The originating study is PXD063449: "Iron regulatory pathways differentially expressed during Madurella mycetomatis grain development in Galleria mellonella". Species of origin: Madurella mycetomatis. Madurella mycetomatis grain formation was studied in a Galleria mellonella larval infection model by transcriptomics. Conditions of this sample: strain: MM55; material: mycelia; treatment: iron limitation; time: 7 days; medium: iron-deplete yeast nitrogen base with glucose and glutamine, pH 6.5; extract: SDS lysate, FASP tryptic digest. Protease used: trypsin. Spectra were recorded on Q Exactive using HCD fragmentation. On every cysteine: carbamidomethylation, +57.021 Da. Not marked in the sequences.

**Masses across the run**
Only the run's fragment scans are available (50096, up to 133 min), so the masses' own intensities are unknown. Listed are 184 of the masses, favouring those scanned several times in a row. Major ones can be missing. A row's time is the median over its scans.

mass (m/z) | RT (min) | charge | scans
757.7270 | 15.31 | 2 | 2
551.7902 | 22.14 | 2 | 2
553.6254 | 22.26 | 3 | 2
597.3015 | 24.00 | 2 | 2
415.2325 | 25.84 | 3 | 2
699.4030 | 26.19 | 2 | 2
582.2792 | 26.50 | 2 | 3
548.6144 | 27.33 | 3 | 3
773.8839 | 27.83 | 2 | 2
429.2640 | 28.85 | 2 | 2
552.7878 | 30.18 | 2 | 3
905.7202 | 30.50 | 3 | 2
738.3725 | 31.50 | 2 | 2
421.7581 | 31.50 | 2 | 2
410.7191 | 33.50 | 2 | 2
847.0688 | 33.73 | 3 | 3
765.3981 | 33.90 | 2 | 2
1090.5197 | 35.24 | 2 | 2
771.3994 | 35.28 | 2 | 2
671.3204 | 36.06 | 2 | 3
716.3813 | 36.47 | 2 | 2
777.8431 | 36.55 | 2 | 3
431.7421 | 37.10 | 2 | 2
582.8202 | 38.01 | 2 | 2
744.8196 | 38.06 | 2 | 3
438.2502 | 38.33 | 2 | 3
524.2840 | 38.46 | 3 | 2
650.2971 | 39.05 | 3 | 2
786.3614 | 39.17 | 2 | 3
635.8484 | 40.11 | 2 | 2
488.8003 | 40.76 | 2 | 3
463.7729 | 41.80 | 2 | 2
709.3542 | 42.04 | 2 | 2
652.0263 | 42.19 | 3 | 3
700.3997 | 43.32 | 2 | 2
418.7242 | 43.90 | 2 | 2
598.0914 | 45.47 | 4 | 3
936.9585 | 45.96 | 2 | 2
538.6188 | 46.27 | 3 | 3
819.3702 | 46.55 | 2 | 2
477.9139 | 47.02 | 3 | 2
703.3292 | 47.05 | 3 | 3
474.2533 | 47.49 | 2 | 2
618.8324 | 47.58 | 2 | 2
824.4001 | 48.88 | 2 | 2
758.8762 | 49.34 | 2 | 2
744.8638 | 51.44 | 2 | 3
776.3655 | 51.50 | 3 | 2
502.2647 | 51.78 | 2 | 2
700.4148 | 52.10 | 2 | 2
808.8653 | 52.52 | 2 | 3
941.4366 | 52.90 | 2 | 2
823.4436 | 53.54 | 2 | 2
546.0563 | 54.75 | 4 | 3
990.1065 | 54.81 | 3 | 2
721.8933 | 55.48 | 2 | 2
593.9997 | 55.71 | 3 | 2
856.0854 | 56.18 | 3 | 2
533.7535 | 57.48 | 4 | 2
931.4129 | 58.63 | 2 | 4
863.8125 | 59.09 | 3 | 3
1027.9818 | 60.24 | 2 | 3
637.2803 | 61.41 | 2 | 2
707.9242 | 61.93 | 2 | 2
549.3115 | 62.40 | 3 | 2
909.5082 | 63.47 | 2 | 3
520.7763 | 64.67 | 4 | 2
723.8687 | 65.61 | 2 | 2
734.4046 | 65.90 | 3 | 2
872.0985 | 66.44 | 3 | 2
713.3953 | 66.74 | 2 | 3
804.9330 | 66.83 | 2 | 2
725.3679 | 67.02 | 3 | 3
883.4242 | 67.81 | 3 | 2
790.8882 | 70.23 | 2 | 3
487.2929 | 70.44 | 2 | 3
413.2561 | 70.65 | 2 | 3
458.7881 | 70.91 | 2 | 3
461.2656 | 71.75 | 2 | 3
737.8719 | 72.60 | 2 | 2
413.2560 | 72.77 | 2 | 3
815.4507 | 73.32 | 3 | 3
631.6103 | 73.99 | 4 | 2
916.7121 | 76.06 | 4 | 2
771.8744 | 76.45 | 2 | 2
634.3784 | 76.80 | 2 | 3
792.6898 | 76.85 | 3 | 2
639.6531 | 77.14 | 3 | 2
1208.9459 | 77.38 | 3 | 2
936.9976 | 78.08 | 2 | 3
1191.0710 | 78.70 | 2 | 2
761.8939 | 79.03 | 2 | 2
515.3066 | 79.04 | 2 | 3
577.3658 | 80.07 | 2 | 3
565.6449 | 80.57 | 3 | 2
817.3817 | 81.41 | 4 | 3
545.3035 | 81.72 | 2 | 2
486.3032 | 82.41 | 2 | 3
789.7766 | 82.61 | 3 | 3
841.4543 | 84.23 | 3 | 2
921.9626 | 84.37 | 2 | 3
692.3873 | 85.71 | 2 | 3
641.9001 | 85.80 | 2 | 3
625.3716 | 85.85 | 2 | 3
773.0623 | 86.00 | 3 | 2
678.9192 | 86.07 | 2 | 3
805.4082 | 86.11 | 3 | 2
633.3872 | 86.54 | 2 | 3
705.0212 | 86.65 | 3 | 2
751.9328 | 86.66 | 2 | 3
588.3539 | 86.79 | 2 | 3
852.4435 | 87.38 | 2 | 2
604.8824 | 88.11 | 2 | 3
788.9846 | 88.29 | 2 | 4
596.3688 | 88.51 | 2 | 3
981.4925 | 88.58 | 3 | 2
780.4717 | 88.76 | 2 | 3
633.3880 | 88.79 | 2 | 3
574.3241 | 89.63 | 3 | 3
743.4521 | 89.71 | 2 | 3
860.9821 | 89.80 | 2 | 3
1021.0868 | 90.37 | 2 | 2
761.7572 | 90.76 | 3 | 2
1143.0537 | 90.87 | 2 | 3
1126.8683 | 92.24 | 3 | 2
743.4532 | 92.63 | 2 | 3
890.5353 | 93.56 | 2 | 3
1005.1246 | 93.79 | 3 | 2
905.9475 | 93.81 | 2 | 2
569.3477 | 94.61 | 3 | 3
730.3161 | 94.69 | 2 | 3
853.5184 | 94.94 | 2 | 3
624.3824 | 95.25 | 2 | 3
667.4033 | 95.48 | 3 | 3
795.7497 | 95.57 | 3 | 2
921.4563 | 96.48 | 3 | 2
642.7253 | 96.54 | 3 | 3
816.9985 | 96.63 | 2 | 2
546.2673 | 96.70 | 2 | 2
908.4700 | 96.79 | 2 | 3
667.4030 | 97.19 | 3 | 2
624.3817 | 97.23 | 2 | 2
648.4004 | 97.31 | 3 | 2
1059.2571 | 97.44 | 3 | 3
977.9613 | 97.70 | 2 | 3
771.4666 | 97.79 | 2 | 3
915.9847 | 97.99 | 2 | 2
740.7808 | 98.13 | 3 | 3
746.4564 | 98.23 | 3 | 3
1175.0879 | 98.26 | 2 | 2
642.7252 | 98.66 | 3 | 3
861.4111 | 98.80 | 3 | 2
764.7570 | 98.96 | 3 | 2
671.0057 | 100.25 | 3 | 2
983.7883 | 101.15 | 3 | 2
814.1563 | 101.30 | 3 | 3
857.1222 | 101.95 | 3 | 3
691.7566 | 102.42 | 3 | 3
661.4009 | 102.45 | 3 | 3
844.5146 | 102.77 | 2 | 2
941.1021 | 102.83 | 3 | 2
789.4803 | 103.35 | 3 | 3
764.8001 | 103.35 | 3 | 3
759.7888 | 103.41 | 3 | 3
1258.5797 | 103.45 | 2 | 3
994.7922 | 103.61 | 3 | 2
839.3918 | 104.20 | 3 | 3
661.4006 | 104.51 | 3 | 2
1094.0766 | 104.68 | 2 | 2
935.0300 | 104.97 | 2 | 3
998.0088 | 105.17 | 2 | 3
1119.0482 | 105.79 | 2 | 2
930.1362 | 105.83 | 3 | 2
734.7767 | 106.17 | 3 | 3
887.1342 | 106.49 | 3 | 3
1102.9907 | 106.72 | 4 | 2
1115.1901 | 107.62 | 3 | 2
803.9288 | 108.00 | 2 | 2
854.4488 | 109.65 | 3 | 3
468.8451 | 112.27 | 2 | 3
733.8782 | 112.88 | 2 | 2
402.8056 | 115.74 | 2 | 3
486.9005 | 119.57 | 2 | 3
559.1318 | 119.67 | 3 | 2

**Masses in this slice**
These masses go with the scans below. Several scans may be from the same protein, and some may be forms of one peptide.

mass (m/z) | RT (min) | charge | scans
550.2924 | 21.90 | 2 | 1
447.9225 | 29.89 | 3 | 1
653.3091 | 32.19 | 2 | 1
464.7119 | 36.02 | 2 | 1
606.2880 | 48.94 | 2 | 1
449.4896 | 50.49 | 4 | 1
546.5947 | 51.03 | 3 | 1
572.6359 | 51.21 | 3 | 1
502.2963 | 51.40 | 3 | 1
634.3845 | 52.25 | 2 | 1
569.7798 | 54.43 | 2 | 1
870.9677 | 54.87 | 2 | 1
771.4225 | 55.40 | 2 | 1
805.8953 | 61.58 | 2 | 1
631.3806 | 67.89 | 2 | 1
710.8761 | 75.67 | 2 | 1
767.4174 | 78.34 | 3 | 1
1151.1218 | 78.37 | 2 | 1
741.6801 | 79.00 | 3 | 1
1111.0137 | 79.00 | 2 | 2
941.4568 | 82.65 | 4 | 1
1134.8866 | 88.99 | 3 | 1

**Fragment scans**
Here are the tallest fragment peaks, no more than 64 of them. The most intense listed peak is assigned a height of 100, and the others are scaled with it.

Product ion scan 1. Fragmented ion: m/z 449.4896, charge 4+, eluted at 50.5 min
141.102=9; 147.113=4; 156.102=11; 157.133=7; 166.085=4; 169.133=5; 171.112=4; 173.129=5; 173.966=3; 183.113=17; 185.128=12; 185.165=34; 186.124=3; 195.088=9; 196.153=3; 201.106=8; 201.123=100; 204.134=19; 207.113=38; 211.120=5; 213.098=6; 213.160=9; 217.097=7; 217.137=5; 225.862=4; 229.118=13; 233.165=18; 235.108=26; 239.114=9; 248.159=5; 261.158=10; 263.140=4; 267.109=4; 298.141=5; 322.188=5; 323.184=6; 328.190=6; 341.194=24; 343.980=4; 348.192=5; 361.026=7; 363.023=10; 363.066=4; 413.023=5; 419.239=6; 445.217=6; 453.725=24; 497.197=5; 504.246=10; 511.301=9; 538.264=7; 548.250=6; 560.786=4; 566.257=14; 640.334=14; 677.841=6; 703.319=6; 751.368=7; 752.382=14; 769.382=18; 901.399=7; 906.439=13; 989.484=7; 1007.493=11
Assignment: VLDISFLTHEEGLHGK (99%)
Protein: phenylalanine--tRNA ligase (MMYC01_205597, A0A175VYR4)
Peaks accounted for: y(1) at 147.113 | a(2) at 185.165 | y(2)-H2O at 186.124 | y(2) at 204.134 | b(2) at 213.160 | y(3)-H2O at 323.184 | b(3) at 328.190 | y(3) at 341.194 | int. ISF at 348.192 | y(8)-NH3^2+ at 445.217 | y(8)^2+ at 453.725 | int. THEE at 497.197 | y(9)^2+ at 504.246 | y(5) at 511.301 | y(10)^2+ at 560.786 | y(6) at 640.334 | y(12)^2+ at 677.841 | y(7)-H2O at 751.368 | y(7) at 769.382 | y(8) at 906.439 | y(9)-H2O at 989.484 | y(9) at 1007.493

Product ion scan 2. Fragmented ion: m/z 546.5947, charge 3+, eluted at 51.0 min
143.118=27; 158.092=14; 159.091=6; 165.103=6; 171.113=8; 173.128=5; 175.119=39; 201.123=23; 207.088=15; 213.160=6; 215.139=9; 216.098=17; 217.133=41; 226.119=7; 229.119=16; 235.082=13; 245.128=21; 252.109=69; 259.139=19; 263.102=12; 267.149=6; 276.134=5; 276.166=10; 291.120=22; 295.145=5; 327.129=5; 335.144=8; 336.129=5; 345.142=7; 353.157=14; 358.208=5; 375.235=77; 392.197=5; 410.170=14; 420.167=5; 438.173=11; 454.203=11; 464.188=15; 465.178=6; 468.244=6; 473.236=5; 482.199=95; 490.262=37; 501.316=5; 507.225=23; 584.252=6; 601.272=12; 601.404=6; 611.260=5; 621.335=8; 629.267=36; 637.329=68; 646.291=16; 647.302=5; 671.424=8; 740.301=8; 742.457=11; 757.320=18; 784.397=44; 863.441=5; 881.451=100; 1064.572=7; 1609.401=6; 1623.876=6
Assignment: HNTEFQPFFDVTR (99%)
Protein: Histidine biosynthesis trifunctional protein (MMYC01_200624, A0A175WIR1)
Peaks accounted for: y(1)-NH3 at 158.092 | int. VT-CO at 173.128 | y(1) at 175.119 | int. VT at 201.123 | int. NT at 216.098 | int. PF-CO at 217.133 | int. QP at 226.119 | b(2)-NH3 at 235.082 | int. PF at 245.128 | b(2) at 252.109 | y(2)-NH3 at 259.139 | int. FD at 263.102 | int. FF-CO at 267.149 | int. FQ at 276.134 | y(2) at 276.166 | int. FF at 295.145 | int. NTE-H2O at 327.129 | b(3)-H2O at 335.144 | b(3)-NH3 at 336.129 | int. NTE at 345.142 | b(3) at 353.157 | y(3)-NH3 at 358.208 | y(3) at 375.235 | int. PFF at 392.197 | int. FFD at 410.170 | a(4) at 454.203 | b(4)-H2O at 464.188 | y(4)-NH3 at 473.236 | b(4) at 482.199 | y(4) at 490.262 | int. PFFD at 507.225 | a(5) at 601.272 | b(5)-H2O at 611.260 | b(5) at 629.267 | y(5) at 637.329 | b(6)-NH3 at 740.301 | b(6) at 757.320 | y(6) at 784.397 | y(7)-H2O at 863.441 | y(7) at 881.451

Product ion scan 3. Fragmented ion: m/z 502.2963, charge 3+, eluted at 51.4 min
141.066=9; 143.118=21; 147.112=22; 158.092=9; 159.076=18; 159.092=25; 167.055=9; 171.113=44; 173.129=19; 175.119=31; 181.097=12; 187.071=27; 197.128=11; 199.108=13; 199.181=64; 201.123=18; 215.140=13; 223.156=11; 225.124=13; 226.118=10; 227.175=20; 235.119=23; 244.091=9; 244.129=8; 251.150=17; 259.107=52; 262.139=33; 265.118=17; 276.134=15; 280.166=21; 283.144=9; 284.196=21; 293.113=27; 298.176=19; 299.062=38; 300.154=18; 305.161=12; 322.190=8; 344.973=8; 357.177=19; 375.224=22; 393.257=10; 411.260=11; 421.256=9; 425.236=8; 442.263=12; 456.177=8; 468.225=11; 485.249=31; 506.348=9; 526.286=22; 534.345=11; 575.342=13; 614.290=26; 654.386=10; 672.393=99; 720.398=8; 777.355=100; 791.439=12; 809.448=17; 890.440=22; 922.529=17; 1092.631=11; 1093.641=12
Assignment: IGELGILHPTVLDK (99%)
Protein: phenylalanine--tRNA ligase (MMYC01_205597, A0A175VYR4)
Peaks accounted for: a(2) at 143.118 | y(1) at 147.112 | b(2) at 171.113 | y(2)-H2O at 244.129 | y(2) at 262.139 | int. PTV-H2O at 280.166 | int. LGI at 284.196 | int. PTV at 298.176 | b(3) at 300.154 | int. GELG at 357.177 | y(3) at 375.224 | int. PTVL at 411.260 | int. GILH at 421.256 | int. PTVLD at 526.286 | y(5) at 575.342 | y(6)-H2O at 654.386 | y(6) at 672.393 | y(7)-H2O at 791.439 | y(7) at 809.448 | y(8) at 922.529 | y(10) at 1092.631 | y(10) isotope at 1093.641

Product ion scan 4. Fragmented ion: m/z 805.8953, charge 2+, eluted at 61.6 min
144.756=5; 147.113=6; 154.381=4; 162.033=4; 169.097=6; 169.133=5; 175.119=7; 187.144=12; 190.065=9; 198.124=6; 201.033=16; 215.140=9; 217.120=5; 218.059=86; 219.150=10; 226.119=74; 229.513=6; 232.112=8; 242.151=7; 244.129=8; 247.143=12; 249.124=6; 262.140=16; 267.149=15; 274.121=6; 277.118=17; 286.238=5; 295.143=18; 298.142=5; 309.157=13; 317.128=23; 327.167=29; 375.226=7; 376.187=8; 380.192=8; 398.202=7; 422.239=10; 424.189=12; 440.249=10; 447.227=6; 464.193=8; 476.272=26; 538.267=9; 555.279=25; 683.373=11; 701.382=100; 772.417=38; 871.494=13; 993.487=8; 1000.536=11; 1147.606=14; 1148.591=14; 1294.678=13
Assignment: GCVFFEVAPQTLDK (99%)
Protein: Histidine biosynthesis trifunctional protein (MMYC01_200624, A0A175WIR1)
Peaks accounted for: y(1) at 147.113 | int. AP at 169.097 | int. TL-CO at 187.144 | a(2) at 190.065 | int. PQ-CO at 198.124 | int. TL at 215.140 | b(2) at 218.059 | int. VF-CO at 219.150 | int. PQ at 226.119 | y(2)-H2O at 244.129 | int. VF at 247.143 | int. FE-CO at 249.124 | y(2) at 262.140 | int. FF-CO at 267.149 | int. FE at 277.118 | int. FF at 295.143 | int. PQT-H2O at 309.157 | b(3) at 317.128 | int. PQT at 327.167 | y(3) at 375.226 | int. FEV at 376.187 | int. APQT at 398.202 | int. FFE at 424.189 | int. PQTL at 440.249 | int. FEVA at 447.227 | b(4) at 464.193 | y(4) at 476.272 | int. PQTLD at 555.279 | y(6)-H2O at 683.373 | y(6) at 701.382 | y(7) at 772.417 | y(8) at 871.494 | y(9) at 1000.536 | y(10) at 1147.606 | y(11) at 1294.678

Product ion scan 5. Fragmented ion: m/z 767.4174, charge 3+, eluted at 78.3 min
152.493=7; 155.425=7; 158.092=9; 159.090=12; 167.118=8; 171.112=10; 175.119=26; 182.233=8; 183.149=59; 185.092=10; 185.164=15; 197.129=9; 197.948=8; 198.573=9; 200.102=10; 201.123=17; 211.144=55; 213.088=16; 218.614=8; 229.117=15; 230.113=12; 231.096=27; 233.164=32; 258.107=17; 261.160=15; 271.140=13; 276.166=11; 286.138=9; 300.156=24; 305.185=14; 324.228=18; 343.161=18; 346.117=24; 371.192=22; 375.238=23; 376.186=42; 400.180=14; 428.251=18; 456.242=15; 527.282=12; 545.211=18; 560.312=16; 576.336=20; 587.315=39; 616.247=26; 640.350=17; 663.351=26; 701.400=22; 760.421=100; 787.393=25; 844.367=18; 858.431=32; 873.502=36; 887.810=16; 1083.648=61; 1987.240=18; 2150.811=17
Assignment: FIDIAAQCNAIPILPSTGLASK (90%)
Protein: Histidine biosynthesis trifunctional protein (MMYC01_200624, A0A175WIR1)
Peaks accounted for: y(4)-NH3^2+ at 201.123 | a(2) at 233.164 | b(2) at 261.160 | int. AAQ at 271.140 | int. PST at 286.138 | int. DIA at 300.156 | y(3) at 305.185 | int. IPI at 324.228 | int. PSTG at 343.161 | int. CNA at 346.117 | int. DIAA at 371.192 | b(3) at 376.186 | y(9)-H2O^2+ at 428.251 | int. PSTGL at 456.242 | int. PSTGLA at 527.282 | b(5) at 560.312 | y(6) at 576.336 | y(8) at 760.421 | y(9) at 873.502 | y(11) at 1083.648

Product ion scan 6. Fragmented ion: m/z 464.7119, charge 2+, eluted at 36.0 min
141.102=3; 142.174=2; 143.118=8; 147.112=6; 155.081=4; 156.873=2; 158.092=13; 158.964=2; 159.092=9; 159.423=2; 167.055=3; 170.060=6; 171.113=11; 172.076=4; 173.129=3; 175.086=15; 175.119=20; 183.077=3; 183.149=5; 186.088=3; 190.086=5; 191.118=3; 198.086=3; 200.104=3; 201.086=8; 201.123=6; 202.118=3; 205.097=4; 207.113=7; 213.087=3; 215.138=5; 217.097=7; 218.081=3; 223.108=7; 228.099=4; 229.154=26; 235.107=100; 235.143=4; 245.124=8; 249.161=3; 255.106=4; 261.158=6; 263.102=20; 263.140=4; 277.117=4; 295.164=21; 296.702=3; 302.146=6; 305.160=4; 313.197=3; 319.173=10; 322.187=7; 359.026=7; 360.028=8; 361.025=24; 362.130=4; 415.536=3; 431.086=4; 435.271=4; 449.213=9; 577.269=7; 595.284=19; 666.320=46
Assignment: DFAEFGSR (95%)
Protein: Histidine biosynthesis trifunctional protein (MMYC01_200624, A0A175WIR1)
Peaks accounted for: y(1)-NH3 at 158.092 | y(1) at 175.119 | int. AE-H2O at 183.077 | int. AE at 201.086 | int. FG at 205.097 | a(2) at 235.107 | y(2)-NH3 at 245.124 | b(2) at 263.102 | int. EF at 277.117 | y(3)-NH3 at 302.146 | y(3) at 319.173 | y(4)-NH3 at 449.213 | y(5)-H2O at 577.269 | y(5) at 595.284 | y(6) at 666.320

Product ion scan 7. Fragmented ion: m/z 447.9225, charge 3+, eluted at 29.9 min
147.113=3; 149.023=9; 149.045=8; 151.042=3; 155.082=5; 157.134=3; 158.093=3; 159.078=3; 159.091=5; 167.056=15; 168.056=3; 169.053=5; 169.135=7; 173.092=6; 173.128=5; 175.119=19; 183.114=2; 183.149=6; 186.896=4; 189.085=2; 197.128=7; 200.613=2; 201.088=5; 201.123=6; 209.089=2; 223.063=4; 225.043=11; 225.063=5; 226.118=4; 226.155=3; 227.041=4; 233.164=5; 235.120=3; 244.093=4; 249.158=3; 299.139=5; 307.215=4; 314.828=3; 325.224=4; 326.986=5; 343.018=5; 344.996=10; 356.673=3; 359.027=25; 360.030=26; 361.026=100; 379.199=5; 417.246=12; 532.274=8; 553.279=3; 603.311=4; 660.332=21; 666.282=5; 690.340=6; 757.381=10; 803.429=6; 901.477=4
Assignment: FIKPVPGADLER (99%)
Protein: Histidine biosynthesis trifunctional protein (MMYC01_200624, A0A175WIR1)
Peaks accounted for: y(1)-NH3 at 158.093 | y(1) at 175.119 | y(3)-NH3^2+ at 200.613 | a(2) at 233.164 | y(7)^2+ at 379.199 | y(3) at 417.246 | y(4) at 532.274 | y(5) at 603.311 | y(6) at 660.332 | y(7) at 757.381

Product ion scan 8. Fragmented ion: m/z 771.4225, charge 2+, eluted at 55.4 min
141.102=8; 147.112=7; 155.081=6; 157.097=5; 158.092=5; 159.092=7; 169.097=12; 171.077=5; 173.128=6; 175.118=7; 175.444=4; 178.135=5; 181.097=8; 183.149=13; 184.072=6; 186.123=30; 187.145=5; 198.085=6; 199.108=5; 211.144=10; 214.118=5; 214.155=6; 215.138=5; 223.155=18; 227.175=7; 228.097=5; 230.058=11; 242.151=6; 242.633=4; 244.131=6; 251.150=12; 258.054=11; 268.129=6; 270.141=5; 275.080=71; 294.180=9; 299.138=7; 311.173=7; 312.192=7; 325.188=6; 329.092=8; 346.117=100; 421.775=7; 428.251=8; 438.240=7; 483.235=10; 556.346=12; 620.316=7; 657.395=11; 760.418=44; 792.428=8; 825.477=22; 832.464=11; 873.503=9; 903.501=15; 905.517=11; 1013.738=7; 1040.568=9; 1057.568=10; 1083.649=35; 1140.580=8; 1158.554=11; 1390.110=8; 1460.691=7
Compared with scan 5, the neutral mass is about 758.40 Da lighter. Recurring here: scan 5's y(8), y(9) and y(11).
Assignment: CNAIPILPSTGLASK (90%)
Protein: Histidine biosynthesis trifunctional protein (MMYC01_200624, A0A175WIR1)
Peaks accounted for: y(1) at 147.112 | int. GLA at 242.151 | b(2)-NH3 at 258.054 | b(2) at 275.080 | b(3)-NH3 at 329.092 | b(3) at 346.117 | y(9)-H2O^2+ at 428.251 | y(8) at 760.418 | y(9) at 873.503 | y(11) at 1083.649

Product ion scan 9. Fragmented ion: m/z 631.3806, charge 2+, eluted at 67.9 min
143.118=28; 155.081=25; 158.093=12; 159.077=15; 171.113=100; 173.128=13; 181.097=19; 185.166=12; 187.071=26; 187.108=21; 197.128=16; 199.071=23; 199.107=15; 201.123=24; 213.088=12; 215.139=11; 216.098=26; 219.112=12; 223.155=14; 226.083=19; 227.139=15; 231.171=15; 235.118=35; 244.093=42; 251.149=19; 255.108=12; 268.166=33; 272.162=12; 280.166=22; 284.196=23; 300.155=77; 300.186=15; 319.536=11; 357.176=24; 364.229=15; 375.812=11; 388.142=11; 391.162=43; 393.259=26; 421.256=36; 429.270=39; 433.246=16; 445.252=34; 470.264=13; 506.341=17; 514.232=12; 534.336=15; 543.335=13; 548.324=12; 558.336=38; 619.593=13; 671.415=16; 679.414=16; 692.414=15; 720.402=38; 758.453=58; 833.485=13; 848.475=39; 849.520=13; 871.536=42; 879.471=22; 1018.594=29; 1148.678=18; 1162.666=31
Relative to scan 3, this peptide measures about 243.12 Da lighter. Shared peaks include that scan's b(2) and b(3). Moved by the same mass: scan 3's y(6) to 429.270 (y(4) here), y(8) to 679.414 (y(6) here), y(10) to 849.520 (y(8) here).
Assignment: IGELGILHPTVL (99%)
Protein: phenylalanine--tRNA ligase (MMYC01_205597, A0A175VYR4)
Peaks accounted for: a(2) at 143.118 | b(2) at 171.113 | y(2) at 231.171 | a(3) at 272.162 | int. LGI at 284.196 | b(3) at 300.155 | int. GELG at 357.176 | int. GILH at 421.256 | y(4) at 429.270 | b(5) at 470.264 | y(5)-H2O at 548.324 | y(6) at 679.414 | b(8) at 833.485 | y(8) at 849.520

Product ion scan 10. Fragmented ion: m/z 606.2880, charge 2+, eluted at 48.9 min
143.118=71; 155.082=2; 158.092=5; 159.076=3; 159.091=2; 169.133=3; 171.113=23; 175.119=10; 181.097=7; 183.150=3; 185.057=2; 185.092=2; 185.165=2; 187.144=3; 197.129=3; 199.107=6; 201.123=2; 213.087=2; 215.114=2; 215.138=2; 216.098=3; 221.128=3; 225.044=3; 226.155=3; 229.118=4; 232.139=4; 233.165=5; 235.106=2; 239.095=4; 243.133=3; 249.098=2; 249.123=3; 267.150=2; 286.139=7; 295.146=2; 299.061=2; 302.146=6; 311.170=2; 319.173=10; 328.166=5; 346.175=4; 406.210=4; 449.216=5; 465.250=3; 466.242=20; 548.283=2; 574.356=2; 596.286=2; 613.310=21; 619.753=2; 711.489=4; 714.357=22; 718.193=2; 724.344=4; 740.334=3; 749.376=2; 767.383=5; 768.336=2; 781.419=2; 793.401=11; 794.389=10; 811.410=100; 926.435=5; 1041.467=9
Assignment: GIDDPTFFSGR (99%)
Protein: phenylalanine--tRNA ligase (MMYC01_205597, A0A175VYR4)
Peaks accounted for: a(2) at 143.118 | y(1)-NH3 at 158.092 | b(2) at 171.113 | y(1) at 175.119 | int. PT-H2O at 181.097 | int. DP-CO at 185.092 | int. PT at 199.107 | int. ID-CO at 201.123 | int. DP at 213.087 | y(2)-NH3 at 215.114 | int. TF-CO at 221.128 | int. ID at 229.118 | y(2) at 232.139 | int. FS at 235.106 | int. TF at 249.123 | int. FF-CO at 267.150 | b(3) at 286.139 | int. FF at 295.146 | y(3)-NH3 at 302.146 | y(3) at 319.173 | int. PTF-H2O at 328.166 | int. PTF at 346.175 | y(7)^2+ at 406.210 | y(4)-NH3 at 449.216 | y(4) at 466.242 | y(5)-NH3 at 596.286 | y(5) at 613.310 | y(6) at 714.357 | y(7)-H2O at 793.401 | y(7)-NH3 at 794.389 | y(7) at 811.410 | y(8) at 926.435 | y(9) at 1041.467

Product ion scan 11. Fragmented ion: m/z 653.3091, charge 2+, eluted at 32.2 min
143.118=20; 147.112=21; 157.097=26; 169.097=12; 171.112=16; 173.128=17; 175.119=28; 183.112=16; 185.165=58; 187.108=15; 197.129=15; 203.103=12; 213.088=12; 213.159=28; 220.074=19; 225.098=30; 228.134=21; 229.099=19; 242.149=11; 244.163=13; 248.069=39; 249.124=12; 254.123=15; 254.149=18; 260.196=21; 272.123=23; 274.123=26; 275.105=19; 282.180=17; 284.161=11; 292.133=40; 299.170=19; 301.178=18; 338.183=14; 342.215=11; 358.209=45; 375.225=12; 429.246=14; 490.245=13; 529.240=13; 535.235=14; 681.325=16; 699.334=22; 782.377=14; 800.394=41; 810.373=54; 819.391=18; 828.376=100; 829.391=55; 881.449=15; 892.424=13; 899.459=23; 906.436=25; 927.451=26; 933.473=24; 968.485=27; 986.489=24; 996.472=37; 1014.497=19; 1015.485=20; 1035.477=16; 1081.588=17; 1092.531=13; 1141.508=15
Assignment: EGLNREEVSCL (99%)
Protein: Histidine biosynthesis trifunctional protein (MMYC01_200624, A0A175WIR1)
Peaks accounted for: y(2)-H2O at 274.123 | y(2) at 292.133 | int. NREE at 529.240 | b(6)-H2O at 681.325 | b(6) at 699.334 | a(7) at 800.394 | b(7)-H2O at 810.373 | b(7) at 828.376 | y(7) at 892.424 | a(8) at 899.459 | b(8) at 927.451 | a(9) at 986.489 | b(9)-H2O at 996.472 | b(9) at 1014.497

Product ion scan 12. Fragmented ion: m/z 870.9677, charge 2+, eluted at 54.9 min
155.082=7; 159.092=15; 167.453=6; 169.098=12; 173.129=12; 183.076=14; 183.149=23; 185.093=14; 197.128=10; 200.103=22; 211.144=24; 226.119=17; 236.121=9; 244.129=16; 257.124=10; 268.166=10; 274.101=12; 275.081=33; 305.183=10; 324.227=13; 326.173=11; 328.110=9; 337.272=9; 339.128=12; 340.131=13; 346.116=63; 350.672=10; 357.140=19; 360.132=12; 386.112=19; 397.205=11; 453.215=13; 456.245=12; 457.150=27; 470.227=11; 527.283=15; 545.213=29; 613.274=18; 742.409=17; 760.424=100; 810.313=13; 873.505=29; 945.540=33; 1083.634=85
Relative to scan 8, this peptide measures about 199.09 Da heavier. The peaks in common include that scan's y(8), y(9) and y(11). Shifted by that mass: that scan's b(3) to 545.213 (b(5) here).
Assignment: AQCNAIPILPSTGLASK (90%)
Protein: Histidine biosynthesis trifunctional protein (MMYC01_200624, A0A175WIR1)
Peaks accounted for: b(2)-NH3 at 183.076 | b(2) at 200.103 | y(3) at 305.183 | int. IPI at 324.227 | int. CNA at 346.116 | b(3) at 360.132 | int. PSTGL at 456.245 | b(4)-NH3 at 457.150 | int. PSTGLA at 527.283 | b(5) at 545.213 | y(8)-H2O at 742.409 | y(8) at 760.424 | y(9) at 873.505 | y(11) at 1083.634

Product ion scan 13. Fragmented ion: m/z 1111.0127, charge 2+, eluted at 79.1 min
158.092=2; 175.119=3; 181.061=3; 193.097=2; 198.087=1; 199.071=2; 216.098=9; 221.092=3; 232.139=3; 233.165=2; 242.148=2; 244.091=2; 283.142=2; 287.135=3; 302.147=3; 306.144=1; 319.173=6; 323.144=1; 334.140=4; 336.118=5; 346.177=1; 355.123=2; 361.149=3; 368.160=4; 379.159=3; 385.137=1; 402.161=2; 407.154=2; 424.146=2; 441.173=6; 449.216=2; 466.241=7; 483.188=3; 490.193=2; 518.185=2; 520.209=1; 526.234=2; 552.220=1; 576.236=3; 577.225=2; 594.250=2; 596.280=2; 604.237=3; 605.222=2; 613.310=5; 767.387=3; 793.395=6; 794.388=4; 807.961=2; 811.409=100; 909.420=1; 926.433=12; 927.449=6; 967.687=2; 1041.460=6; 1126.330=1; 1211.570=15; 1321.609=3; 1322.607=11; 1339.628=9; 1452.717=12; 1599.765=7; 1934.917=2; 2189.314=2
Compared with scan 10, the neutral mass is about 1009.45 Da heavier. The peaks in common include that scan's y(1), y(2), y(3), y(4), y(5), y(7), y(8) and y(9).
Assignment: SQADGYFIQGIDDPTFFSGR (99%)
Protein: phenylalanine--tRNA ligase (MMYC01_205597, A0A175VYR4)
Peaks accounted for: y(1)-NH3 at 158.092 | y(1) at 175.119 | int. GY-CO at 193.097 | b(2)-H2O at 198.087 | b(2)-NH3 at 199.071 | b(2) at 216.098 | int. GY at 221.092 | y(2) at 232.139 | int. IQ at 242.148 | int. ADG at 244.091 | b(3) at 287.135 | y(3)-NH3 at 302.147 | y(3) at 319.173 | int. DGY at 336.118 | int. PTF at 346.177 | int. GYF at 368.160 | b(4)-NH3 at 385.137 | b(4) at 402.161 | int. ADGY at 407.154 | b(5)-H2O at 441.173 | y(4)-NH3 at 449.216 | y(4) at 466.241 | int. DGYF at 483.188 | y(5)-NH3 at 596.280 | b(6)-H2O at 604.237 | b(6)-NH3 at 605.222 | y(5) at 613.310 | y(7)-H2O at 793.395 | y(7)-NH3 at 794.388 | y(7) at 811.409 | y(8)-NH3 at 909.420 | y(8) at 926.433 | y(9) at 1041.460 | y(11) at 1211.570 | y(12)-H2O at 1321.609 | y(12)-NH3 at 1322.607 | y(12) at 1339.628 | y(13) at 1452.717 | y(14) at 1599.765

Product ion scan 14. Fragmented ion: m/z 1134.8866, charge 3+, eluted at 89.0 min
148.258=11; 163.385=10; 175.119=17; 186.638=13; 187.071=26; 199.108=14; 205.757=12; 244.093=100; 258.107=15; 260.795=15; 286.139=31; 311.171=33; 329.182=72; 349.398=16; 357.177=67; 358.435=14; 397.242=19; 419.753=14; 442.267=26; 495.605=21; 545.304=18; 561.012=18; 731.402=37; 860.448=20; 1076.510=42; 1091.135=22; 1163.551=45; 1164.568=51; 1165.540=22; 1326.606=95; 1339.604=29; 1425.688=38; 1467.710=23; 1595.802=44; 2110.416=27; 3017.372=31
Assignment: ADGLIPTVVCDEHDTALGLVYSSEESVGEALR (90%)
Protein: Histidine biosynthesis trifunctional protein (MMYC01_200624, A0A175WIR1)
Peaks accounted for: y(1) at 175.119 | b(2) at 187.071 | int. PT at 199.108 | b(3) at 244.093 | int. GEA at 258.107 | int. DGL at 286.139 | a(4) at 329.182 | b(4) at 357.177 | int. PTVV at 397.242 | y(5) at 545.304 | y(7) at 731.402 | y(8) at 860.448 | y(10) at 1076.510 | y(11) at 1163.551 | y(12) at 1326.606 | y(13) at 1425.688 | y(15) at 1595.802

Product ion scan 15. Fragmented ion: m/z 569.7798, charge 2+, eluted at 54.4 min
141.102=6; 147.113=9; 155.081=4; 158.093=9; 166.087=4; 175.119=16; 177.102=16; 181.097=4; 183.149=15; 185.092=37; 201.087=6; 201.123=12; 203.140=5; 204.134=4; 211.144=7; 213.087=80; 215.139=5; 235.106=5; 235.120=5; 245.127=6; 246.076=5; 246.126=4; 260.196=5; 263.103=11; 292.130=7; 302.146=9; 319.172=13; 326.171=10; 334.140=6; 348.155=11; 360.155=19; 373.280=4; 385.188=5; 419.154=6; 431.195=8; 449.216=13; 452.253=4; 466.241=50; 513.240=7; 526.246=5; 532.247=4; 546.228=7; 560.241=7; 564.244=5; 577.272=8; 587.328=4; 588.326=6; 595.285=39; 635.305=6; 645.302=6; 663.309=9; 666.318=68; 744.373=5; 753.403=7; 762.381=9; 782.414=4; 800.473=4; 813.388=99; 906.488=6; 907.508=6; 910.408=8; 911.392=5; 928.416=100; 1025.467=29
Compared with scan 6, the neutral mass is about 210.14 Da heavier. Recurring here: that scan's y(1), y(3), y(5) and y(6).
Assignment: LPDFAEFGSR (99%)
Protein: Histidine biosynthesis trifunctional protein (MMYC01_200624, A0A175WIR1)
Peaks accounted for: y(1)-NH3 at 158.093 | y(1) at 175.119 | a(2) at 183.149 | int. PD-CO at 185.092 | int. AE at 201.087 | b(2) at 211.144 | int. PD at 213.087 | int. DF-CO at 235.106 | y(2)-NH3 at 245.127 | int. DF at 263.103 | int. FGS at 292.130 | y(3)-NH3 at 302.146 | y(3) at 319.172 | b(3) at 326.171 | int. DFA at 334.140 | int. FAE at 348.155 | int. PDF at 360.155 | int. PDFA at 431.195 | y(4)-NH3 at 449.216 | y(4) at 466.241 | y(9)^2+ at 513.240 | y(5)-H2O at 577.272 | y(5) at 595.285 | y(6) at 666.318 | y(7) at 813.388 | y(8)-H2O at 910.408 | y(8)-NH3 at 911.392 | y(8) at 928.416 | y(9) at 1025.467

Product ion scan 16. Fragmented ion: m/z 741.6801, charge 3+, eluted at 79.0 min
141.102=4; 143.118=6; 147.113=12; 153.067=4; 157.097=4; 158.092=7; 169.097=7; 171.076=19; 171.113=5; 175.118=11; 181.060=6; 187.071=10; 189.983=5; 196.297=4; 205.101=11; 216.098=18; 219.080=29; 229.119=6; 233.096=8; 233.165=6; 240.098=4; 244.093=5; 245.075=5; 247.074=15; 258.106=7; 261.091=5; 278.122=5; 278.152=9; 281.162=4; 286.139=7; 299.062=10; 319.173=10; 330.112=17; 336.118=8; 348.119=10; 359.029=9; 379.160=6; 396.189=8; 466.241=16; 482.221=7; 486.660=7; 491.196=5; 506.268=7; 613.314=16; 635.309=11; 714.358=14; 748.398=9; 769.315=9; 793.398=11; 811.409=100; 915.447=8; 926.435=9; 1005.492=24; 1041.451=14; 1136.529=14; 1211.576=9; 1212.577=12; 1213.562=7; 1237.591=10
Assignment: SQADGYFIQGIDDPTFFSGR isolated at M+2 (99%)
Protein: phenylalanine--tRNA ligase (MMYC01_205597, A0A175VYR4)
Peaks accounted for: y(1)-NH3 at 158.092 | y(1) at 175.118 | b(2) at 216.098 | int. ADG at 244.093 | int. GID at 286.139 | y(3) at 319.173 | int. DGY at 336.118 | int. TFF at 396.189 | y(4) at 466.241 | y(5) at 613.314 | y(6) at 714.358 | b(7) at 769.315 | y(7)-H2O at 793.398 | y(7) at 811.409 | y(8) at 926.435 | y(10)-H2O at 1136.529 | y(11) at 1211.576 | y(11) isotope at 1212.577

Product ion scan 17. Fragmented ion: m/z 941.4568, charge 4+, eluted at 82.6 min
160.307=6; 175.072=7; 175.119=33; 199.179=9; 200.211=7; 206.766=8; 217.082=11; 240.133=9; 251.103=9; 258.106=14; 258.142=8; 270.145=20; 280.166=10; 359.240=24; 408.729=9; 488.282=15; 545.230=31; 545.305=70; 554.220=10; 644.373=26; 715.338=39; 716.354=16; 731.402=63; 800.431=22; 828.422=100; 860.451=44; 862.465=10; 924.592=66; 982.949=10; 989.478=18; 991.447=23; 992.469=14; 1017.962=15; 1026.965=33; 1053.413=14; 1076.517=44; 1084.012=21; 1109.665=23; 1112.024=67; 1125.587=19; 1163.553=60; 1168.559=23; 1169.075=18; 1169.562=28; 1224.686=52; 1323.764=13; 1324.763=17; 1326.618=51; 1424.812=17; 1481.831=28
Assignment: SDRADGLIPTVVCDEHDTALGLVYSSEESVGEALR isolated at M+2 (99%)
Protein: Histidine biosynthesis trifunctional protein (MMYC01_200624, A0A175WIR1)
Peaks accounted for: a(2) at 175.072 | y(1) at 175.119 | int. DT at 217.082 | int. YS at 251.103 | int. GEA at 258.106 | y(3) at 359.240 | y(4) at 488.282 | b(5) at 545.230 | y(5) at 545.305 | y(6) at 644.373 | b(7) at 715.338 | y(7) at 731.402 | b(8) at 828.422 | y(8) at 860.451 | b(18)-NH3^2+ at 982.949 | y(9) at 989.478 | b(18)^2+ at 991.447 | b(19)-H2O^2+ at 1017.962 | b(19)^2+ at 1026.965 | y(10) at 1076.517 | b(21)^2+ at 1112.024 | b(11) at 1125.587 | y(11) at 1163.553 | b(22)^2+ at 1168.559 | y(12) at 1326.618

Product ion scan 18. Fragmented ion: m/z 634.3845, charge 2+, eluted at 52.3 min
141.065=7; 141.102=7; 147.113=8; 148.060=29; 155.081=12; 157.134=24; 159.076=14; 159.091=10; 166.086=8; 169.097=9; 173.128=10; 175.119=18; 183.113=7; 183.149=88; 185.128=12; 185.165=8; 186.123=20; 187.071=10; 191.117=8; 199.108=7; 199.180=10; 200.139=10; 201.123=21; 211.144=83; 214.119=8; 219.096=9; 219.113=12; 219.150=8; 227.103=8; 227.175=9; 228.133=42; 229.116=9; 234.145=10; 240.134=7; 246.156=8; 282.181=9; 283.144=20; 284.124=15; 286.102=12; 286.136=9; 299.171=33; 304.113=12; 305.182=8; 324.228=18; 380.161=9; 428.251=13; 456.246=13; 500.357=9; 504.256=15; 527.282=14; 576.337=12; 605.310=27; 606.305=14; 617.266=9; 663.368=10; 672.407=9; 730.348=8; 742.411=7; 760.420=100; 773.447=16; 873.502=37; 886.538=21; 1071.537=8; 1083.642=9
Compared with scan 8, this peptide measures about 274.08 Da lighter. Shared peaks include scan 8's y(1), y(8), y(9) and y(11).
Assignment: AIPILPSTGLASK (99%)
Protein: Histidine biosynthesis trifunctional protein (MMYC01_200624, A0A175WIR1)
Peaks accounted for: y(1) at 147.113 | a(2) at 157.134 | b(2) at 185.128 | y(2) at 234.145 | b(3) at 282.181 | y(3) at 305.182 | int. IPI at 324.228 | y(9)-H2O^2+ at 428.251 | int. PSTGL at 456.246 | int. PSTGLA at 527.282 | y(6) at 576.337 | y(7) at 663.368 | y(8)-H2O at 742.411 | y(8) at 760.420 | y(9) at 873.502 | y(11) at 1083.642

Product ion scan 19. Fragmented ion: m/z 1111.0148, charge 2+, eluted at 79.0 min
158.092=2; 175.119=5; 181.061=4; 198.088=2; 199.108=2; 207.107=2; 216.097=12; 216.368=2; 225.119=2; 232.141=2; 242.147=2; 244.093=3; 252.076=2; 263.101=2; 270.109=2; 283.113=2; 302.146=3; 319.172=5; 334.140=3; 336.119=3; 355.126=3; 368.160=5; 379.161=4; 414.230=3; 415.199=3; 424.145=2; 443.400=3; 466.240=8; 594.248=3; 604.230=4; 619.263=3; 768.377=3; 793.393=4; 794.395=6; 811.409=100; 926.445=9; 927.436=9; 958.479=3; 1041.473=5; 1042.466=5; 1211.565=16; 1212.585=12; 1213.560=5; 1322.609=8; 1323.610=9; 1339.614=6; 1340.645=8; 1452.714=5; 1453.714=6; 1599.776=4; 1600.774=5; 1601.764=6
The same precursor as scan 13 and at about the same time. The peaks in common include scan 13's y(4), y(7), y(8), y(9), y(11), y(12), y(13) and y(14).
Assignment: SQADGYFIQGIDDPTFFSGR (99%)
Protein: phenylalanine--tRNA ligase (MMYC01_205597, A0A175VYR4)
Peaks accounted for: y(1)-NH3 at 158.092 | y(1) at 175.119 | b(2)-H2O at 198.088 | int. PT at 199.108 | b(2) at 216.097 | y(2) at 232.141 | int. ADG at 244.093 | b(3)-NH3 at 270.109 | y(3)-NH3 at 302.146 | y(3) at 319.172 | int. DGY at 336.119 | int. GYF at 368.160 | y(4) at 466.240 | b(6)-H2O at 604.230 | y(7)-H2O at 793.393 | y(7) at 811.409 | y(8) at 926.445 | y(9) at 1041.473 | y(11) at 1211.565 | y(12)-NH3 at 1322.609 | y(12)-NH3 isotope at 1323.610 | y(12) at 1339.614 | y(13) at 1452.714 | y(13) isotope at 1453.714 | y(14) at 1599.776 | y(14) isotope at 1600.774 | y(14) 2nd isotope at 1601.764

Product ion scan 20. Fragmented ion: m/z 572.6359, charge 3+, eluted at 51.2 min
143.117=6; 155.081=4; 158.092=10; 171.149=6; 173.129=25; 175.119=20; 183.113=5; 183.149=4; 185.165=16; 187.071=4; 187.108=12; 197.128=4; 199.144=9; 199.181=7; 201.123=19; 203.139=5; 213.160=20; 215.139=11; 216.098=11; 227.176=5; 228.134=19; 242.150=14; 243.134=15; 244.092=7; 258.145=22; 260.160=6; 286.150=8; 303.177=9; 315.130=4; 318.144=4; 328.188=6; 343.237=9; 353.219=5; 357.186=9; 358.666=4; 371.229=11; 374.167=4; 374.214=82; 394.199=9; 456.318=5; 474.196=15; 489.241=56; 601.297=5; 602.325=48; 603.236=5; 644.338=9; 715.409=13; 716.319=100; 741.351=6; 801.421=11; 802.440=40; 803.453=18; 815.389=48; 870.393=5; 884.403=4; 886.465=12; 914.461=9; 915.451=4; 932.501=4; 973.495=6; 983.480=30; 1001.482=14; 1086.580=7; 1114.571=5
Assignment: LESRDDVVSLLDAGAR (99%)
Protein: Histidine biosynthesis trifunctional protein (MMYC01_200624, A0A175WIR1)
Peaks accounted for: y(1)-NH3 at 158.092 | int. VV-CO at 171.149 | int. SL-CO at 173.129 | y(1) at 175.119 | int. SL-H2O at 183.113 | int. DA at 187.071 | int. VS at 187.108 | int. VV at 199.144 | int. LL-CO at 199.181 | int. SL at 201.123 | a(2) at 215.139 | int. LL at 227.176 | b(2) at 243.134 | int. DAG at 244.092 | y(3)-NH3 at 286.150 | y(3) at 303.177 | int. DAGA at 315.130 | y(4)-NH3 at 357.186 | b(6)^2+ at 358.666 | y(4) at 374.214 | int. SRDD at 474.196 | y(5) at 489.241 | b(5) at 601.297 | y(6) at 602.325 | y(7) at 715.409 | b(6) at 716.319 | y(8) at 802.440 | b(7) at 815.389 | a(8) at 886.465 | b(8) at 914.461 | a(9) at 973.495 | b(9)-H2O at 983.480 | b(9) at 1001.482 | a(10) at 1086.580 | b(10) at 1114.571

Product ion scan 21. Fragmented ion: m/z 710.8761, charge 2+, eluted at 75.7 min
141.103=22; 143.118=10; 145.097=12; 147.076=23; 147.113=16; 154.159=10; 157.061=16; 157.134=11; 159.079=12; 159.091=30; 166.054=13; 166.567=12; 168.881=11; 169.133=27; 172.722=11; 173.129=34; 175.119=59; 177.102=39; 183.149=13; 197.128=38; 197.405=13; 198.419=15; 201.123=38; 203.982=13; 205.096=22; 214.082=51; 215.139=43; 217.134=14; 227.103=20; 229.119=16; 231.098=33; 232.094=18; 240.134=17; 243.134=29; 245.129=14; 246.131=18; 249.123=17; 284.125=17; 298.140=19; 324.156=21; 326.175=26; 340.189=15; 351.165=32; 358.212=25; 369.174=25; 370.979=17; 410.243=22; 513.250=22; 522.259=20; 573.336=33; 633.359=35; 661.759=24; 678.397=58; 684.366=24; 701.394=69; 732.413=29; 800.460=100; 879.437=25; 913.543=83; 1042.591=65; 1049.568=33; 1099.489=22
Assignment: SSGFEIVQGLLDR (99%)
Protein: phenylalanine--tRNA ligase (MMYC01_205597, A0A175VYR4)
Peaks accounted for: a(2) at 147.076 | b(2)-H2O at 157.061 | y(1) at 175.119 | b(3)-H2O at 214.082 | b(3) at 232.094 | y(5) at 573.336 | y(6)-NH3 at 684.366 | y(6) at 701.394 | y(7) at 800.460 | y(8) at 913.543 | y(9) at 1042.591

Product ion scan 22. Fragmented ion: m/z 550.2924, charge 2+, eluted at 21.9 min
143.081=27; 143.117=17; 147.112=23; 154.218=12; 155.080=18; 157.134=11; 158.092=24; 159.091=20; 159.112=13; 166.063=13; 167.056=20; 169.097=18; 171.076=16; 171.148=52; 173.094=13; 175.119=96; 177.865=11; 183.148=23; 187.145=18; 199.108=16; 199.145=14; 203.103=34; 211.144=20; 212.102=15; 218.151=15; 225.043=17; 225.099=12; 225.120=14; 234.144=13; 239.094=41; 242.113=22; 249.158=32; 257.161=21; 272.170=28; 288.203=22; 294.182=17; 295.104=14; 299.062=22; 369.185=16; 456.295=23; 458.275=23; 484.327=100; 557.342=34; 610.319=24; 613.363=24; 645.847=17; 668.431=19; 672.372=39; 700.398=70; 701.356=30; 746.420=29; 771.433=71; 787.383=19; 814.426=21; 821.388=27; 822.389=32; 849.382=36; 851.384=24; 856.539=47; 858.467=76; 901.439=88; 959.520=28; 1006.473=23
Assignment: unassigned

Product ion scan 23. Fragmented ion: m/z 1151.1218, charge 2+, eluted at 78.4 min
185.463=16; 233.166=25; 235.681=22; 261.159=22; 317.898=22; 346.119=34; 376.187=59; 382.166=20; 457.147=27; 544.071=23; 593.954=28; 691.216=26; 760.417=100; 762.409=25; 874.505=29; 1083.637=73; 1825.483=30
Assignment: FIDIAAQCNAIPILPSTGLASK isolated at M+1 (60%)
Protein: Histidine biosynthesis trifunctional protein (MMYC01_200624, A0A175WIR1), if the peptide is right
Peaks accounted for: a(2) at 233.166 | b(2) at 261.159 | int. CNA at 346.119 | b(3) at 376.187 | y(8) at 760.417 | y(15)-H2O^2+ at 762.409 | y(11) at 1083.637

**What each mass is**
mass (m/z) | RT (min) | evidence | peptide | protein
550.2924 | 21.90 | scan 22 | no label | -
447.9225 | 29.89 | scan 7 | FIKPVPGADLER | Histidine biosynthesis trifunctional protein (A0A175WIR1)
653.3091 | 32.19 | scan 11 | EGLNREEVSCL | Histidine biosynthesis trifunctional protein (A0A175WIR1)
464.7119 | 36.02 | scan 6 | DFAEFGSR | Histidine biosynthesis trifunctional protein (A0A175WIR1)
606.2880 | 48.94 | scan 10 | GIDDPTFFSGR | phenylalanine--tRNA ligase (A0A175VYR4)
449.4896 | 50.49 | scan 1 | VLDISFLTHEEGLHGK | phenylalanine--tRNA ligase (A0A175VYR4)
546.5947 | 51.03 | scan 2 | HNTEFQPFFDVTR | Histidine biosynthesis trifunctional protein (A0A175WIR1)
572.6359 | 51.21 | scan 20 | LESRDDVVSLLDAGAR | Histidine biosynthesis trifunctional protein (A0A175WIR1)
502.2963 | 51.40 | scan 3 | IGELGILHPTVLDK | phenylalanine--tRNA ligase (A0A175VYR4)
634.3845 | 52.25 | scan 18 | AIPILPSTGLASK | Histidine biosynthesis trifunctional protein (A0A175WIR1)
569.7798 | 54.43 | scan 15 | LPDFAEFGSR | Histidine biosynthesis trifunctional protein (A0A175WIR1)
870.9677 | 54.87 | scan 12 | AQCNAIPILPSTGLASK | Histidine biosynthesis trifunctional protein (A0A175WIR1)
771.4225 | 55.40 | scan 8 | CNAIPILPSTGLASK | Histidine biosynthesis trifunctional protein (A0A175WIR1)
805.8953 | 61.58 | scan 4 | GCVFFEVAPQTLDK | Histidine biosynthesis trifunctional protein (A0A175WIR1)
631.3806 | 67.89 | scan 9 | IGELGILHPTVL | phenylalanine--tRNA ligase (A0A175VYR4)
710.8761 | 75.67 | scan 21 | SSGFEIVQGLLDR | phenylalanine--tRNA ligase (A0A175VYR4)
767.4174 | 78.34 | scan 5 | FIDIAAQCNAIPILPSTGLASK | Histidine biosynthesis trifunctional protein (A0A175WIR1)
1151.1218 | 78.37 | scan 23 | FIDIAAQCNAIPILPSTGLASK isolated at M+1 (uncertain) | Histidine biosynthesis trifunctional protein (A0A175WIR1), if the peptide is right
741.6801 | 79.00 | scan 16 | SQADGYFIQGIDDPTFFSGR isolated at M+2 | phenylalanine--tRNA ligase (A0A175VYR4)
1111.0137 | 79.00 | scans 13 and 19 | SQADGYFIQGIDDPTFFSGR | phenylalanine--tRNA ligase (A0A175VYR4)
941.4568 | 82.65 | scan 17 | SDRADGLIPTVVCDEHDTALGLVYSSEESVGEALR isolated at M+2 | Histidine biosynthesis trifunctional protein (A0A175WIR1)
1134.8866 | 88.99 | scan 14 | ADGLIPTVVCDEHDTALGLVYSSEESVGEALR | Histidine biosynthesis trifunctional protein (A0A175WIR1)

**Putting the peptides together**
- Scans 1, 3, 9, 10, 13, 16, 19 and 21: 6 peptides of phenylalanine--tRNA ligase (MMYC01_205597, A0A175VYR4). These scans cover residues 498-510, 514-549 and 564-577 of its 595 residues.
- Scans 2, 4, 5, 6, 7, 8, 11, 12, 14, 15, 17, 18 and 20: 13 peptides of Histidine biosynthesis trifunctional protein (MMYC01_200624, A0A175WIR1). These scans cover residues 24-48, 56-84, 93-102, 151-184 and 202-236 of its 864 residues. Scan 23 may belong here too.